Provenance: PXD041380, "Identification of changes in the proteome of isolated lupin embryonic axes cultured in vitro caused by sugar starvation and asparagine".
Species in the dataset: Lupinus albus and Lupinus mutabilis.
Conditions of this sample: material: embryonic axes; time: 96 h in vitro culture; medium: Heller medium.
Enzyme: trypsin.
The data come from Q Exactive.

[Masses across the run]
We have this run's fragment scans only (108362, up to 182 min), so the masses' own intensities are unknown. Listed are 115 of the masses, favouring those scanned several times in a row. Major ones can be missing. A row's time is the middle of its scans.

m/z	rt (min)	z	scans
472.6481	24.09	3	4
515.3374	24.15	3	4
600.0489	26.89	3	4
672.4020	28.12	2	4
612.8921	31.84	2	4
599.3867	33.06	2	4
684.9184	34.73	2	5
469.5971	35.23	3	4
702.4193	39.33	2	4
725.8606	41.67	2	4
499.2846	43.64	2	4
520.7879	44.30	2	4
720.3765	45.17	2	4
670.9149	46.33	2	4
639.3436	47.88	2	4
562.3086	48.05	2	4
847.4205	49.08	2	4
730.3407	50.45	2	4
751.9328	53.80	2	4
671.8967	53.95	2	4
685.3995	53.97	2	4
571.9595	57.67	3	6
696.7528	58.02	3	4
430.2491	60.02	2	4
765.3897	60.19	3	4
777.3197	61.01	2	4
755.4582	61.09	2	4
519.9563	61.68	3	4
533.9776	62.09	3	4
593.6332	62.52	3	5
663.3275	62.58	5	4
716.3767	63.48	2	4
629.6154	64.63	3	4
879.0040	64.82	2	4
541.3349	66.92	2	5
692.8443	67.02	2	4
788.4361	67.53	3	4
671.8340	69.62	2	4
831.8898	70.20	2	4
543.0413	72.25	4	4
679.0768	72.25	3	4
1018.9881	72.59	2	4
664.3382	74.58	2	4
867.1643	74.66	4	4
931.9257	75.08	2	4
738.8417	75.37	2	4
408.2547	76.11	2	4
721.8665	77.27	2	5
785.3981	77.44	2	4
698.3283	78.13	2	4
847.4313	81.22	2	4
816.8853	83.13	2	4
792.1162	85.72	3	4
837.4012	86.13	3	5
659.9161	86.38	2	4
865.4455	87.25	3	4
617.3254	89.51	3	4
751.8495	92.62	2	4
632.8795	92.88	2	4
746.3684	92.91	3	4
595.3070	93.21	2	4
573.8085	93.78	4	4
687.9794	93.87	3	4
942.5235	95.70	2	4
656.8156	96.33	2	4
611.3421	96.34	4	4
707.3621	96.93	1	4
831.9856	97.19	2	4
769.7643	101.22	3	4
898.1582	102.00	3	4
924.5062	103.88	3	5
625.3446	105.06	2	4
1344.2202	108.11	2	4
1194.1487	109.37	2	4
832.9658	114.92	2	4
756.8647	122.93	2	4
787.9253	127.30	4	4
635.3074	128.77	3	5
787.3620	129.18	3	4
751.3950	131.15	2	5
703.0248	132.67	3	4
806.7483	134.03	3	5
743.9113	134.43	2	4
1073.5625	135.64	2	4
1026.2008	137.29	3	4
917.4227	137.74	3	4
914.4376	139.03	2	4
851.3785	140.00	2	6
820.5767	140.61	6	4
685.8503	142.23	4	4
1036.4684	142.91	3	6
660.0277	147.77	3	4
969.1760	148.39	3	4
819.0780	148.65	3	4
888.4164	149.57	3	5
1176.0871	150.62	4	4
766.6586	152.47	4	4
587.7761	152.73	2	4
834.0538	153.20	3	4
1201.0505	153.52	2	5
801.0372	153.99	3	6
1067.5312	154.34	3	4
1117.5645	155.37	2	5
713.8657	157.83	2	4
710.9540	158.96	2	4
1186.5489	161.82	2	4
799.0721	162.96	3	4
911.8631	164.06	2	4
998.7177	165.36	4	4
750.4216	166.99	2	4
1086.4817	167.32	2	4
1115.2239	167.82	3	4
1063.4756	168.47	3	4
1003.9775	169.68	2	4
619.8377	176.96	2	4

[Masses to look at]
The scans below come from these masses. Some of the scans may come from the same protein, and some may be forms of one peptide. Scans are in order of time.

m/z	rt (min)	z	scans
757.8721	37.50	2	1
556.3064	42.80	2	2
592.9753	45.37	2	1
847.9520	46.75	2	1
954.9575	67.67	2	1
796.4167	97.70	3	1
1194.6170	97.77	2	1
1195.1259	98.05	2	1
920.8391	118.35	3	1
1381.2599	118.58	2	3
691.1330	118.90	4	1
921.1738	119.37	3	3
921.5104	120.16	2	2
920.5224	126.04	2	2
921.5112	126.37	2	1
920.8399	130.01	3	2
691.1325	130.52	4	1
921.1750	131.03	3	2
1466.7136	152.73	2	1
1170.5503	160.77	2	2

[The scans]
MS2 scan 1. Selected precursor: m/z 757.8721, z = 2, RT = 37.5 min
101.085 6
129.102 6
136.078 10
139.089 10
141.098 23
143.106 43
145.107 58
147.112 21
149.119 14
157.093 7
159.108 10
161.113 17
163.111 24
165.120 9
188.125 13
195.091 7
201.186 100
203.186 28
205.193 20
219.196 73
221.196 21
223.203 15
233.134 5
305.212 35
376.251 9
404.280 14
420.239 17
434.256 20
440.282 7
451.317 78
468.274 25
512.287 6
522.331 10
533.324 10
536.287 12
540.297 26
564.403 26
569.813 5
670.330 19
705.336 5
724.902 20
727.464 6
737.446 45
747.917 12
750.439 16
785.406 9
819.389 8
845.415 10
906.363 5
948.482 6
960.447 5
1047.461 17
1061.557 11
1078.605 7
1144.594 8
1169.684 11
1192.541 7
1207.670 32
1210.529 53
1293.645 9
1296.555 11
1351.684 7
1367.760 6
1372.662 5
Peptide call: (+304.21)-YSDC(+45.99)SSAK(+304.21)
Match confidence: 90%
Fragment matches:
mz,ion
451.317,y1
845.415,y5
960.447,y6
1047.461,y7
468.274,b1
670.330,b3
906.363,b5
440.282,a1
136.078,imm. Y
305.212,whole tag

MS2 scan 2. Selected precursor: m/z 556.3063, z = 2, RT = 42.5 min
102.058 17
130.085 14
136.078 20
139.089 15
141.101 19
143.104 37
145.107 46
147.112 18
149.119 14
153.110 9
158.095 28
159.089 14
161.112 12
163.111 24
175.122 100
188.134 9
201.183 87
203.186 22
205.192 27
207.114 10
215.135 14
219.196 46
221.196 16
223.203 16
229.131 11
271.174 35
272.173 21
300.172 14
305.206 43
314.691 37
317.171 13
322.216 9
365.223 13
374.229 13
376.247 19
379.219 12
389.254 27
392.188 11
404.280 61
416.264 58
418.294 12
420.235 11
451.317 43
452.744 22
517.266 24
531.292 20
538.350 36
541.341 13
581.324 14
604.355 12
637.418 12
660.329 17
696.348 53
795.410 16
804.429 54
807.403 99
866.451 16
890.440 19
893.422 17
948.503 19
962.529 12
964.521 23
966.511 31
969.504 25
Peptide call: (+304.21)-FEDVAAR
Match confidence: 99%
Fragment matches:
mz,ion
175.122,y1
416.264,y4
531.292,y5
660.329,y6
581.324,b2
696.348,b3
795.410,b4
866.451,b5
158.095,y1-17
229.131,y2-17
300.172,y3-17

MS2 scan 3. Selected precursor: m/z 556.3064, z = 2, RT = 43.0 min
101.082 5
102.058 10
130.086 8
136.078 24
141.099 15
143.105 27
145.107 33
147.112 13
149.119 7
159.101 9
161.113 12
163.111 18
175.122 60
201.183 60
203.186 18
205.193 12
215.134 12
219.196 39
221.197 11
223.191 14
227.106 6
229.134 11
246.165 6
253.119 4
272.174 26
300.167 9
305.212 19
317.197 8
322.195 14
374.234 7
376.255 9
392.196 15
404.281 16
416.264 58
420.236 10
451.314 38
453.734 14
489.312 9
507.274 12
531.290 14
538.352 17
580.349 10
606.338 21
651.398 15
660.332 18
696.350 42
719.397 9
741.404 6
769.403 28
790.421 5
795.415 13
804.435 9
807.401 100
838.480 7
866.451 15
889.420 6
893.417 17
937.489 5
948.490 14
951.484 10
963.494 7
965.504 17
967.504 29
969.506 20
The same precursor as scan 2. Shared peaks include scan 2's b3, b4, b5, y1, y4, y5 and y6.
Peptide call: (+304.21)-FEDVAAR
Match confidence: 99%
Fragment matches:
mz,ion
175.122,y1
317.197,y3
416.264,y4
531.290,y5
660.332,y6
696.350,b3
795.415,b4
866.451,b5
937.489,b6
229.134,y2-17
300.167,y3-17
305.212,whole tag

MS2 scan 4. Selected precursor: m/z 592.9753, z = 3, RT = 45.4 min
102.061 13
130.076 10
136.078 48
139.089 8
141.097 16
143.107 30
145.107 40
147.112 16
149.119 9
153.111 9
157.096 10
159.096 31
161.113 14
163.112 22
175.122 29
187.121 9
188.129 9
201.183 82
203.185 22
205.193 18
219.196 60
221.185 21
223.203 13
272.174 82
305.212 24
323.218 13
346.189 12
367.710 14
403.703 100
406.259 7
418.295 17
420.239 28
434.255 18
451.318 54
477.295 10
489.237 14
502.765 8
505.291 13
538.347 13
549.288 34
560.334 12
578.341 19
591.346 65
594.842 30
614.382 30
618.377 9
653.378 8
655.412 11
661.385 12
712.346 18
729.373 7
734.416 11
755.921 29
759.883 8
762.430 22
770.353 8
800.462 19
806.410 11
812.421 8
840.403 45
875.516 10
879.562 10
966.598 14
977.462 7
Peptide call: (+304.21)-DEYQHWYK(+304.21)
Match confidence: 99%
Fragment matches:
mz,ion
451.318,y1
614.382,y2
800.462,y3
420.239,b1
549.288,b2
712.346,b3
840.403,b4
977.462,b5
489.237,b5^2
136.078,imm. Y
305.212,whole tag

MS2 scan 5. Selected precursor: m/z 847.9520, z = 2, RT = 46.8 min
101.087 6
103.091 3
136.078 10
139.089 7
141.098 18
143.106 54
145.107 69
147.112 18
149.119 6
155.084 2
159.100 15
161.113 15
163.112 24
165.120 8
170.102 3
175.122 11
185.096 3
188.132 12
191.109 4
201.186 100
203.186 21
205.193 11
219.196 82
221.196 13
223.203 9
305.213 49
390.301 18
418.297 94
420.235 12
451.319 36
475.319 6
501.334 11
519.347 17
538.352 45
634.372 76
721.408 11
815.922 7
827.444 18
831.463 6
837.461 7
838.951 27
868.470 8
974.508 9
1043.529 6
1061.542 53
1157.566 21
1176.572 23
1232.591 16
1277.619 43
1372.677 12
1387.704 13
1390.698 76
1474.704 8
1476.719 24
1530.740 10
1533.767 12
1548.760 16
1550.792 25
Peptide call: (+304.21)-ITN(+0.98)SFSSDSK(+304.21)
Match confidence: 99%
Fragment matches:
mz,ion
451.319,y1
538.352,y2
827.444,y5
974.508,y6
1061.542,y7
1176.572,y8
1277.619,y9
418.297,b1
519.347,b2
634.372,b3
721.408,b4
868.470,b5
1157.566,b8
1043.529,y7-18
501.334,b2-18
390.301,a1
838.951,p-18^2
305.213,whole tag

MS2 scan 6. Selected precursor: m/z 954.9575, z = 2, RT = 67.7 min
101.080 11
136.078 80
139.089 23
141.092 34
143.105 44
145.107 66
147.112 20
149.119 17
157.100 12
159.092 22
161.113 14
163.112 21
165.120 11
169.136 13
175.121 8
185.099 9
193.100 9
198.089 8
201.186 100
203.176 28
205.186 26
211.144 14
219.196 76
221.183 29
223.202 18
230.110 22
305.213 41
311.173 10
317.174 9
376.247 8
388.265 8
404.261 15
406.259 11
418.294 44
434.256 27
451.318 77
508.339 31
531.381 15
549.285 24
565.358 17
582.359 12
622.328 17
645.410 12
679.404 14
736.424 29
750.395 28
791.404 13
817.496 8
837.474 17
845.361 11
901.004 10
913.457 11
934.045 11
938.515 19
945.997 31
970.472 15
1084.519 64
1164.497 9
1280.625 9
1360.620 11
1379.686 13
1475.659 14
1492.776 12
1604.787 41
Peptide call: (+304.21)-EDLEC(+45.99)SHYMK(+304.21)
Match confidence: 99%
Fragment matches:
mz,ion
451.318,y1
582.359,y2
1360.620,y8
1475.659,y9
434.256,b1
549.285,b2
791.404,b4
1164.497,b7
406.259,a1
136.078,imm. Y
305.213,whole tag

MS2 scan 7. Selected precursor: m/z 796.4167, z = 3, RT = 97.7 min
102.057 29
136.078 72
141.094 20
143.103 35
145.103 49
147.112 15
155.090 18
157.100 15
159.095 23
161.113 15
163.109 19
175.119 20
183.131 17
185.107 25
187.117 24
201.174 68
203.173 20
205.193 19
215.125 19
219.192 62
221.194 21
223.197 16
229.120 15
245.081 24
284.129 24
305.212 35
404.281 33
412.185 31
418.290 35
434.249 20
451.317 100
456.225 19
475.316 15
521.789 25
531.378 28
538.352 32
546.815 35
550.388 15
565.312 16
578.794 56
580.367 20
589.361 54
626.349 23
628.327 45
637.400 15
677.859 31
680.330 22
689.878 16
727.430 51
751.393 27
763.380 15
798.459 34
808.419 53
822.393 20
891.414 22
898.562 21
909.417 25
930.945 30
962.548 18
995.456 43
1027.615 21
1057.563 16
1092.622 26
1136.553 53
Peptide call: (+304.21)-EMDAASINPGEQIFEK(+304.21)
Match confidence: 99%
Fragment matches:
mz,ion
451.317,y1
580.367,y2
727.430,y3
626.349,y8^2
434.249,b1
680.330,b3
822.393,b5
909.417,b6
1136.553,b8
891.414,b6-18
305.212,whole tag

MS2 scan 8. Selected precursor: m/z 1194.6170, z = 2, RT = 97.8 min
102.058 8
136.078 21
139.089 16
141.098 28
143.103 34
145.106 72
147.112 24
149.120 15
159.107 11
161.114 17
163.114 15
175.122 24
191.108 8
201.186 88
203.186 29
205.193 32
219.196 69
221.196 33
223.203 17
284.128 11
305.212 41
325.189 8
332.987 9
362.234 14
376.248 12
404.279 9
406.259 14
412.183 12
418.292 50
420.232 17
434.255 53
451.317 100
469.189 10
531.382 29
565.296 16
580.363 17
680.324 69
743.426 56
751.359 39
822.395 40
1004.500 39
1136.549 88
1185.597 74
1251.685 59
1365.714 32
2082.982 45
Peptide call: (+304.21)-EMDAASINPGEQIFEK(+304.21) selected as M+1
Match confidence: 99%
Fragment matches:
mz,ion
451.317,y1
580.363,y2
1251.685,y8
1365.714,y9
434.255,b1
565.296,b2
680.324,b3
751.359,b4
822.395,b5
1136.549,b8
1004.500,b7-18
406.259,a1
1185.597,p-17^2
325.189,int INP
412.183,int PGEQ
305.212,whole tag

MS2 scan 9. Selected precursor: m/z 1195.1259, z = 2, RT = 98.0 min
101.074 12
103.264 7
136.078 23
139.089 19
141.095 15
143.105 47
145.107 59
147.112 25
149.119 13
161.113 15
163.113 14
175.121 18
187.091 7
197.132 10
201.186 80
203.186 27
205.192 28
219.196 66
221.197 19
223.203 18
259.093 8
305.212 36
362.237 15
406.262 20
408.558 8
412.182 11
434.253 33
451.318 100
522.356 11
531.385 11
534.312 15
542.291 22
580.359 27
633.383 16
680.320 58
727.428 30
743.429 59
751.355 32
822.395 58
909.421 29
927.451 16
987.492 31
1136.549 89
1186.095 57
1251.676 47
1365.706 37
Peptide call: (+304.21)-EMDAASINPGEQIFEK(+304.21) selected as M+2
Match confidence: 99%
Fragment matches:
mz,ion
451.318,y1
580.359,y2
727.428,y3
1251.676,y8
434.253,b1
680.320,b3
751.355,b4
822.395,b5
909.421,b6
1136.549,b8
406.262,a1
412.182,int PGEQ
305.212,whole tag

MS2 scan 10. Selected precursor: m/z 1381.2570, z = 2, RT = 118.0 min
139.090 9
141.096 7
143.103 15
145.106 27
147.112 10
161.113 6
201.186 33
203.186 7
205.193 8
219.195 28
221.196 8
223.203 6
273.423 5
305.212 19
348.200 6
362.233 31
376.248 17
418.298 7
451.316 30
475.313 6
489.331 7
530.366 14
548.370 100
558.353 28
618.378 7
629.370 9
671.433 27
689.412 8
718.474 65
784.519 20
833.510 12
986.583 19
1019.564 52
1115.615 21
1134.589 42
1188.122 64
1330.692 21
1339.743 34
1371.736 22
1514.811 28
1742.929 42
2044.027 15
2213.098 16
Peptide call: (+304.21)-GPVLLSDESQALLN(+0.98)GEN(+0.98)GLPK(+304.21)
Match confidence: 99%
Fragment matches:
mz,ion
451.316,y1
548.370,y2
718.474,y4
833.510,y5
1019.564,y7
1134.589,y8
362.233,b1
558.353,b3
671.433,b4
784.519,b5
986.583,b7
1115.615,b8
1330.692,b10
1514.811,b12
1742.929,b14
2044.027,b17
530.366,a3
305.212,whole tag

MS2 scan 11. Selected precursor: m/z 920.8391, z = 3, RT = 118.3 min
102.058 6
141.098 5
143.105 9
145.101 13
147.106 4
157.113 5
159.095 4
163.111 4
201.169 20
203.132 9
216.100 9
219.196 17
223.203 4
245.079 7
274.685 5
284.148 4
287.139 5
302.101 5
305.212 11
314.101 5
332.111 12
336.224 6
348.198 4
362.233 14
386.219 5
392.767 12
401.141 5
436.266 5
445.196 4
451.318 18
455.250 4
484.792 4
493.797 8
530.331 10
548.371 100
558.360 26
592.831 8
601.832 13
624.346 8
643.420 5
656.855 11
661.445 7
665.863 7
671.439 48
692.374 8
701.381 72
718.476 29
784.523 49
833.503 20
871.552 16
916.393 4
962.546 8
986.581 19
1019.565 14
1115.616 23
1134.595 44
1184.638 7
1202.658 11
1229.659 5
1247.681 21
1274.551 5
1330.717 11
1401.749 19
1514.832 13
Relative to scan 10, the neutral mass is about 1.00 Da lighter. The peaks in common include scan 10's b8, b10, b12, y1, y2, y4, y5 and y7.
Peptide call: (+304.21)-GPVLLSDESQALLNGEN(+0.98)GLPK(+304.21)
Match confidence: 99%
Fragment matches:
mz,ion
451.318,y1
548.371,y2
274.685,y2^2
718.476,y4
833.503,y5
962.546,y6
1019.565,y7
362.233,b1
558.360,b3
671.439,b4
784.523,b5
871.552,b6
986.581,b7
1115.616,b8
1202.658,b9
1330.717,b10
1401.749,b11
1514.832,b12
1229.659,y9-17
1184.638,b9-18
216.100,int SQ
302.101,int GEN(+0.98)
332.111,int SDE
445.196,int LSDE
305.212,whole tag

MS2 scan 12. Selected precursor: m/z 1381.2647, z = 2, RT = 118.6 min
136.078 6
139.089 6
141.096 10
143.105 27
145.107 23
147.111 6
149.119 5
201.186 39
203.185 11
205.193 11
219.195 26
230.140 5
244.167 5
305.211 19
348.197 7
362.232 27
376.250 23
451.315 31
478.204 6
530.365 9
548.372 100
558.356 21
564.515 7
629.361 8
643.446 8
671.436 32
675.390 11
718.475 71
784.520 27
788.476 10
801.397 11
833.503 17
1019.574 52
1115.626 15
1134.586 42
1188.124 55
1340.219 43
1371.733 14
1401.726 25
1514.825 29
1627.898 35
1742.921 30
Same precursor as scan 10. Shared peaks include scan 10's b12, b14, y1, y2, y4, y5, y7 and y8.
Peptide call: (+304.21)-GPVLLSDESQALLN(+0.98)GEN(+0.98)GLPK(+304.21)
Match confidence: 98%
Fragment matches:
mz,ion
451.315,y1
548.372,y2
718.475,y4
833.503,y5
1019.574,y7
1134.586,y8
362.232,b1
558.356,b3
671.436,b4
784.520,b5
1115.626,b8
1401.726,b11
1514.825,b12
1627.898,b13
1742.921,b14
643.446,y3-18
530.365,a3
305.211,whole tag

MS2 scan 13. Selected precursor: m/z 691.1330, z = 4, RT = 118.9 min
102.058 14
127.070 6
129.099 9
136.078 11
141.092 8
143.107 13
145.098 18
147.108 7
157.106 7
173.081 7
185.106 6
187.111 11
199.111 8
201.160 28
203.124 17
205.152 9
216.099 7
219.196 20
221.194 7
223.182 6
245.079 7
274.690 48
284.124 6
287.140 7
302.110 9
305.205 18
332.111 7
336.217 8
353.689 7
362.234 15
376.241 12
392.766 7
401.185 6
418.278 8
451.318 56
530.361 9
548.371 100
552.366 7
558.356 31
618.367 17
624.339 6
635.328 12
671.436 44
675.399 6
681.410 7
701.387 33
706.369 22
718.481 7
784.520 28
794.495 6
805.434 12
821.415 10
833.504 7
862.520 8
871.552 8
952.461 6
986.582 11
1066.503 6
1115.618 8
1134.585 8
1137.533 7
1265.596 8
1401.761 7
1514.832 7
Same neutral mass as scan 10, in a different charge state. Recurring here: that scan's b7, b8, b12, y1, y2, y4, y5 and y8.
Peptide call: (+304.21)-GPVLLSDESQALLN(+0.98)GEN(+0.98)GLPK(+304.21)
Match confidence: 95%
Fragment matches:
mz,ion
451.318,y1
548.371,y2
274.690,y2^2
718.481,y4
833.504,y5
1134.585,y8
624.339,y9^2
362.234,b1
558.356,b3
671.436,b4
784.520,b5
871.552,b6
986.582,b7
1115.618,b8
1401.761,b11
1514.832,b12
530.361,a3
216.099,int SQ
245.079,int DE
332.111,int SDE

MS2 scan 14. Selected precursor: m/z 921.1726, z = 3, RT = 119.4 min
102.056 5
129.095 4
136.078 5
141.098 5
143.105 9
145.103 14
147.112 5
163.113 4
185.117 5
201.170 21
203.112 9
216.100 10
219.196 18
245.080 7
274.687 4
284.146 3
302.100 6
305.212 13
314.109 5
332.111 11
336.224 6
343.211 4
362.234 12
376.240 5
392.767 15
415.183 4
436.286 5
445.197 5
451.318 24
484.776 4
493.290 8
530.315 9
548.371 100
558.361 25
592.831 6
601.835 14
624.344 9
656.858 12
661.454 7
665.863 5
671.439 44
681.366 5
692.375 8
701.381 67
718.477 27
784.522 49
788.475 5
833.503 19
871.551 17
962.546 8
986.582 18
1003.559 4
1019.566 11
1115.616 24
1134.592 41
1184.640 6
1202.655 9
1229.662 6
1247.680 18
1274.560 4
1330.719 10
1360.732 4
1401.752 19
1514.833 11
The same neutral mass as scan 10, at another charge. The peaks in common include scan 10's b10, b12, y1, y2, y4, y5, y7 and y8.
Peptide call: (+304.21)-GPVLLSDESQALLN(+0.98)GEN(+0.98)GLPK(+304.21)
Match confidence: 99%
Fragment matches:
mz,ion
451.318,y1
548.371,y2
274.687,y2^2
661.454,y3
718.477,y4
833.503,y5
962.546,y6
1019.566,y7
1134.592,y8
1247.680,y9
624.344,y9^2
362.234,b1
558.361,b3
671.439,b4
784.522,b5
871.551,b6
986.582,b7
1115.616,b8
1202.655,b9
1330.719,b10
1401.752,b11
1514.833,b12
1229.662,y9-18
1184.640,b9-18
302.100,int N(+0.98)GE
332.111,int SDE
415.183,int LN(+0.98)GE
102.056,imm. E
305.212,whole tag

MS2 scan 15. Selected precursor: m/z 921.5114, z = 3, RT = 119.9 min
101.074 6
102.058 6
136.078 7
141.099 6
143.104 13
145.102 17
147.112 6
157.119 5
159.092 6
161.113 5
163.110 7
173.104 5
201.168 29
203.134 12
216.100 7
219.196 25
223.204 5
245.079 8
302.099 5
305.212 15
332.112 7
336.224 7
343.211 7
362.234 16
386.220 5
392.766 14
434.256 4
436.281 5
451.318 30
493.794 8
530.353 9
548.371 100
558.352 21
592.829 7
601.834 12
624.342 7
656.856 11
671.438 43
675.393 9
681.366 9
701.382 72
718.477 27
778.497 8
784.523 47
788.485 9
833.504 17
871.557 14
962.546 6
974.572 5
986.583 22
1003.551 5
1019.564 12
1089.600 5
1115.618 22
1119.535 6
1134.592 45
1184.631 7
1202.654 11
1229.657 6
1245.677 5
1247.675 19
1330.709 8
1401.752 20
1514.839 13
Peptide call: (+304.21)-GPVLLSDESQALLNGEN(+0.98)GLPK(+304.21) selected as M+2
Match confidence: 90%
Fragment matches:
mz,ion
451.318,y1
548.371,y2
718.477,y4
833.504,y5
962.546,y6
1019.564,y7
362.234,b1
558.352,b3
671.438,b4
784.523,b5
871.557,b6
986.583,b7
1115.618,b8
1202.654,b9
1330.709,b10
1401.752,b11
1514.839,b12
1229.657,y9-17
216.100,int SQ
302.099,int GEN(+0.98)
305.212,whole tag

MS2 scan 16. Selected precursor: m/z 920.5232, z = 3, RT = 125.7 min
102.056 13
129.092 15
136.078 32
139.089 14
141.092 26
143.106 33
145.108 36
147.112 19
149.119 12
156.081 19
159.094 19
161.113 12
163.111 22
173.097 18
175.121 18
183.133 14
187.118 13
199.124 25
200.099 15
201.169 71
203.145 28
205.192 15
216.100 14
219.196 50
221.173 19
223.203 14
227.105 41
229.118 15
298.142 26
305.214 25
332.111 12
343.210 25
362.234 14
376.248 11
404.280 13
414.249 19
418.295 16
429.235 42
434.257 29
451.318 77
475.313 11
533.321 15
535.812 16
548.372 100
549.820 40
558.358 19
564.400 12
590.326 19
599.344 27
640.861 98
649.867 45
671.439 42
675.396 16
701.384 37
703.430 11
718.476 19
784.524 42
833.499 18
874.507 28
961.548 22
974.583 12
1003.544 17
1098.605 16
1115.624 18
Against scan 11, this peptide measures about 0.95 Da lighter. Recurring here: that scan's b1, b3, b4, b5, b8, y1, y2 and y4.
Peptide call: (+304.21)-GPVLLSDESQALLNGENGLPK(+304.21)
Match confidence: 90%
Fragment matches:
mz,ion
451.318,y1
548.372,y2
718.476,y4
362.234,b1
558.358,b3
671.439,b4
784.524,b5
1115.624,b8
332.111,int SDE
429.235,int LLSD
102.056,imm. E
305.214,whole tag

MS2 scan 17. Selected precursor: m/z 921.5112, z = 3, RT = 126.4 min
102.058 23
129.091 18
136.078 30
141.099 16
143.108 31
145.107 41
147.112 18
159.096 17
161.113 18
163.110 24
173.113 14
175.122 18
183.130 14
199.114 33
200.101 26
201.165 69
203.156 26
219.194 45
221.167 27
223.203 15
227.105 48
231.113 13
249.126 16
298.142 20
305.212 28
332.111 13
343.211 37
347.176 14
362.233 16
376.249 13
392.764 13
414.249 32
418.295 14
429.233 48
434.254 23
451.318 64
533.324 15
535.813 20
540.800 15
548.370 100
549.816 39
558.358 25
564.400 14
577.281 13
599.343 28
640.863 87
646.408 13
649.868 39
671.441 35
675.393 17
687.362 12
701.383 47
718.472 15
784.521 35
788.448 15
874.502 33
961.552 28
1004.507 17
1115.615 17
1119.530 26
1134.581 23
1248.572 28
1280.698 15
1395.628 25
Peptide call: (+304.21)-GPVLLSDESQALLN(+0.98)GENGLPK(+304.21) selected as M+2
Match confidence: 50%
Alternative assignments: (+304.21)-GPVLLSDESQALLNGEN(+0.98)GLPK(+304.21) selected as M+2 [35%]
Fragment matches, assuming the first:
mz,ion
451.318,y1
548.370,y2
718.472,y4
961.552,y6
362.233,b1
558.358,b3
671.441,b4
784.521,b5
1115.615,b8
305.212,whole tag

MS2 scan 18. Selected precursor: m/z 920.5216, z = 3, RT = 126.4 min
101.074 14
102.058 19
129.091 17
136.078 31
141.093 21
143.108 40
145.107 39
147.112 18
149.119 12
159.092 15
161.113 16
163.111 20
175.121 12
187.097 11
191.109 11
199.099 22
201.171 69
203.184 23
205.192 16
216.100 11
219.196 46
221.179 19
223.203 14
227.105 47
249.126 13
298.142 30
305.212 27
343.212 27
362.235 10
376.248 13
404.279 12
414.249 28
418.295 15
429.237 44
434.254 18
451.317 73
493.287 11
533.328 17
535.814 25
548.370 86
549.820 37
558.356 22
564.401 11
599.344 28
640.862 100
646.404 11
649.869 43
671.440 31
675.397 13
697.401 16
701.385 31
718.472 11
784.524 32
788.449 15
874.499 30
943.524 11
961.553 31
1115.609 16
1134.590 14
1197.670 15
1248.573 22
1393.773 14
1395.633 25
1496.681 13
The same precursor as scan 16. Recurring here: scan 16's b1, b3, b4, b5, b8, y1, y2 and y4.
Peptide call: (+304.21)-GPVLLSDESQALLNGENGLPK(+304.21)
Match confidence: 90%
Fragment matches:
mz,ion
451.317,y1
548.370,y2
718.472,y4
961.553,y6
362.235,b1
558.356,b3
671.440,b4
784.524,b5
1115.609,b8
305.212,whole tag

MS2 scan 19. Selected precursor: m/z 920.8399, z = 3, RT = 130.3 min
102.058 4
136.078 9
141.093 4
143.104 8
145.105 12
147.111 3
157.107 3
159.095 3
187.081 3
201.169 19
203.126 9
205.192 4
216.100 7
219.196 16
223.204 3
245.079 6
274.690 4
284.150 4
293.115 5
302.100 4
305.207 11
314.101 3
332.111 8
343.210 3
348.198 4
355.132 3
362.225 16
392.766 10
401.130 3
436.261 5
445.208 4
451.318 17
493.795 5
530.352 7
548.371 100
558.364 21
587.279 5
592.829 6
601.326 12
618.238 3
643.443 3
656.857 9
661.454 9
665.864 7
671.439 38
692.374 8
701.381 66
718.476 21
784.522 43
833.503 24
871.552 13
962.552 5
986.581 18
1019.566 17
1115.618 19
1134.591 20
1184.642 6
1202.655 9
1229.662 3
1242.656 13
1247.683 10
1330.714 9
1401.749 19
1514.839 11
Same precursor as scan 11, but 12 min later. Recurring here: that scan's b12, y1, y2, y2^2, y4, y5, y6 and y7.
Peptide call: (+304.21)-GPVLLSDESQALLNGEN(+0.98)GLPK(+304.21)
Match confidence: 99%
Fragment matches:
mz,ion
451.318,y1
548.371,y2
274.690,y2^2
661.454,y3
718.476,y4
833.503,y5
962.552,y6
1019.566,y7
671.439,b4
784.522,b5
871.552,b6
986.581,b7
1115.618,b8
1202.655,b9
1330.714,b10
1401.749,b11
1514.839,b12
643.443,y3-18
1229.662,y9-17
1184.642,b9-18
245.079,int DE
302.100,int GEN(+0.98)
332.111,int SDE

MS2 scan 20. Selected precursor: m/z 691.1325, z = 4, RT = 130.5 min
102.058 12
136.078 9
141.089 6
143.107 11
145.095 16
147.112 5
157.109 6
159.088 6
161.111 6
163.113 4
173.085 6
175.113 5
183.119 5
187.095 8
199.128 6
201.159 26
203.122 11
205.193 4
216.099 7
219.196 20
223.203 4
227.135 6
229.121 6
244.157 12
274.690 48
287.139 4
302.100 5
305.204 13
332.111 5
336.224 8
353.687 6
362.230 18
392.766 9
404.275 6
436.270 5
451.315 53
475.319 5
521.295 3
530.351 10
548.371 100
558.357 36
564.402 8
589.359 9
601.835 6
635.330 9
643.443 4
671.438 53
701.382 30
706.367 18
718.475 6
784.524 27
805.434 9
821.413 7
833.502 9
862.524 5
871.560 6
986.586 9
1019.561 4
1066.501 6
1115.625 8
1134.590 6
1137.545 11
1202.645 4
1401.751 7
The same neutral mass as scan 10, in a different charge state, but 13 min later. Recurring here: that scan's b7, b8, y1, y2, y4, y5, y7 and y8.
Peptide call: (+304.21)-GPVLLSDESQALLN(+0.98)GEN(+0.98)GLPK(+304.21)
Match confidence: 98%
Fragment matches:
mz,ion
451.315,y1
548.371,y2
274.690,y2^2
718.475,y4
833.502,y5
1019.561,y7
1134.590,y8
362.230,b1
558.357,b3
671.438,b4
784.524,b5
871.560,b6
986.586,b7
1115.625,b8
1202.645,b9
1401.751,b11
643.443,y3-18
530.351,a3
216.099,int SQ
302.100,int N(+0.98)GE
332.111,int SDE

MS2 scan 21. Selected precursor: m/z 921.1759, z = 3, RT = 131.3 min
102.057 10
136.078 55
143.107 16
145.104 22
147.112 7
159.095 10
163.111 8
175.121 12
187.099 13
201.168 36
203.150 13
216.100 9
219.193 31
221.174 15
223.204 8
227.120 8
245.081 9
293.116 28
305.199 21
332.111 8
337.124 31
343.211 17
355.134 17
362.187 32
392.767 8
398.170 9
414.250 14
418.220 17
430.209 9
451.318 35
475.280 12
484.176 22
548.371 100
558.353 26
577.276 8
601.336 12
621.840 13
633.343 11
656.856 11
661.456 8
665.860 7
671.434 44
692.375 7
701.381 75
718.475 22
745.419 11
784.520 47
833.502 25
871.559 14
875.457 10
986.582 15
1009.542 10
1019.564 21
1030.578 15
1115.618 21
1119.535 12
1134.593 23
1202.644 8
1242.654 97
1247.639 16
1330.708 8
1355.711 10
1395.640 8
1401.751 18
Same neutral mass as scan 13, at another charge, but 12 min later. Recurring here: that scan's b7, b8, b11, y1, y2, y4, y5 and y8.
Peptide call: (+304.21)-GPVLLSDESQALLN(+0.98)GEN(+0.98)GLPK(+304.21)
Match confidence: 99%
Fragment matches:
mz,ion
451.318,y1
548.371,y2
661.456,y3
718.475,y4
833.502,y5
1019.564,y7
1134.593,y8
558.353,b3
671.434,b4
784.520,b5
871.559,b6
986.582,b7
1115.618,b8
1202.644,b9
1330.708,b10
1401.751,b11

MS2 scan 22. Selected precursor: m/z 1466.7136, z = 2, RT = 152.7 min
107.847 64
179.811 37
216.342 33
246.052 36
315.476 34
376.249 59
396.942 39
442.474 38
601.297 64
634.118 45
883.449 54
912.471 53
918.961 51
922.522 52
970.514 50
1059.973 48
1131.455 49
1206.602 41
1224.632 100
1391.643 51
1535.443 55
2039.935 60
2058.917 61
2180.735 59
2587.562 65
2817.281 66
Peptide call: no reliable match

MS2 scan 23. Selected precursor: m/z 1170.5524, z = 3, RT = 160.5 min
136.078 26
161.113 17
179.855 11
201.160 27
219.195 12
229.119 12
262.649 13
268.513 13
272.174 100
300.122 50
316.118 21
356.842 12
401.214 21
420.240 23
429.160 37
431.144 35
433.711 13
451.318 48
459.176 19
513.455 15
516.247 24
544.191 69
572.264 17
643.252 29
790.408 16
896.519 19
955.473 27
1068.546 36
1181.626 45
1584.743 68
Peptide call: not identified

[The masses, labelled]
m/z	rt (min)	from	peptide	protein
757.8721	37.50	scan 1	(+304.21)-YSDC(+45.99)SSAK(+304.21)	Peptidyl-prolyl cis-trans isomerase (A0A6A5MQF0)
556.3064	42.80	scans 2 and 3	(+304.21)-FEDVAAR	Peptidyl-prolyl cis-trans isomerase (A0A6A5MQF0)
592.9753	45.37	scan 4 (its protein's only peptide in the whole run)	(+304.21)-DEYQHWYK(+304.21)	Uncharacterized protein (A0AAV1YGI6) (rests on one peptide)
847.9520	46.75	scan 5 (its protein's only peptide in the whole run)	(+304.21)-ITN(+0.98)SFSSDSK(+304.21)	Putative aspartyl aminopeptidase (A0A6A4NF94) (rests on one peptide)
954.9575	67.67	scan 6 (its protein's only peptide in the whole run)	(+304.21)-EDLEC(+45.99)SHYMK(+304.21)	Methionine aminopeptidase 2 (A0A6A4N1H5) (rests on one peptide)
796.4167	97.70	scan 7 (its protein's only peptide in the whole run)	(+304.21)-EMDAASINPGEQIFEK(+304.21)	Phosphotransferase (A0A6A4PF85) (rests on one peptide)
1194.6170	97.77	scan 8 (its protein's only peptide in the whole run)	(+304.21)-EMDAASINPGEQIFEK(+304.21) selected as M+1	Phosphotransferase (A0A6A4PF85) (rests on one peptide)
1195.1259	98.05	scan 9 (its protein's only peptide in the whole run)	(+304.21)-EMDAASINPGEQIFEK(+304.21) selected as M+2	Phosphotransferase (A0A6A4PF85) (rests on one peptide)
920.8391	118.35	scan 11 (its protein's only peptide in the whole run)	(+304.21)-GPVLLSDESQALLNGEN(+0.98)GLPK(+304.21)	Diphosphomevalonate decarboxylase (A0A6A5LLT6) (rests on one peptide)
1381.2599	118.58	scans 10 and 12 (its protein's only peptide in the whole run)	(+304.21)-GPVLLSDESQALLN(+0.98)GEN(+0.98)GLPK(+304.21)	Diphosphomevalonate decarboxylase (A0A6A5LLT6) (rests on one peptide)
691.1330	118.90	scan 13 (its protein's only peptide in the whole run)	(+304.21)-GPVLLSDESQALLN(+0.98)GEN(+0.98)GLPK(+304.21)	Diphosphomevalonate decarboxylase (A0A6A5LLT6) (rests on one peptide)
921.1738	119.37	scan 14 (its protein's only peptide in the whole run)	(+304.21)-GPVLLSDESQALLN(+0.98)GEN(+0.98)GLPK(+304.21)	Diphosphomevalonate decarboxylase (A0A6A5LLT6) (rests on one peptide)
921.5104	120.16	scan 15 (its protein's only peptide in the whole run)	(+304.21)-GPVLLSDESQALLNGEN(+0.98)GLPK(+304.21) selected as M+2	Diphosphomevalonate decarboxylase (A0A6A5LLT6) (rests on one peptide)
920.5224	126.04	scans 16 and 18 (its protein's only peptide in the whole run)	(+304.21)-GPVLLSDESQALLNGENGLPK(+304.21)	Diphosphomevalonate decarboxylase (A0A6A5LLT6) (rests on one peptide)
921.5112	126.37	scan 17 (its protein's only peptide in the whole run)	(+304.21)-GPVLLSDESQALLN(+0.98)GENGLPK(+304.21) selected as M+2 (uncertain)	Diphosphomevalonate decarboxylase (A0A6A5LLT6) (rests on one peptide)
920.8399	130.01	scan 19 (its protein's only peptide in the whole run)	(+304.21)-GPVLLSDESQALLNGEN(+0.98)GLPK(+304.21)	Diphosphomevalonate decarboxylase (A0A6A5LLT6) (rests on one peptide)
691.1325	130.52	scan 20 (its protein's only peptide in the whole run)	(+304.21)-GPVLLSDESQALLN(+0.98)GEN(+0.98)GLPK(+304.21)	Diphosphomevalonate decarboxylase (A0A6A5LLT6) (rests on one peptide)
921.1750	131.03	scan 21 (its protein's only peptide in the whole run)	(+304.21)-GPVLLSDESQALLN(+0.98)GEN(+0.98)GLPK(+304.21)	Diphosphomevalonate decarboxylase (A0A6A5LLT6) (rests on one peptide)
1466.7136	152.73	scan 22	not assigned	-
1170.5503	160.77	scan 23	not assigned	-

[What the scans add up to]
- Scans 1, 2 and 3: 2 peptides of Peptidyl-prolyl cis-trans isomerase (Lalb_Chr16g0391191, A0A6A5MQF0, Lupinus albus). These scans cover residues 98-112 of its 158 residues.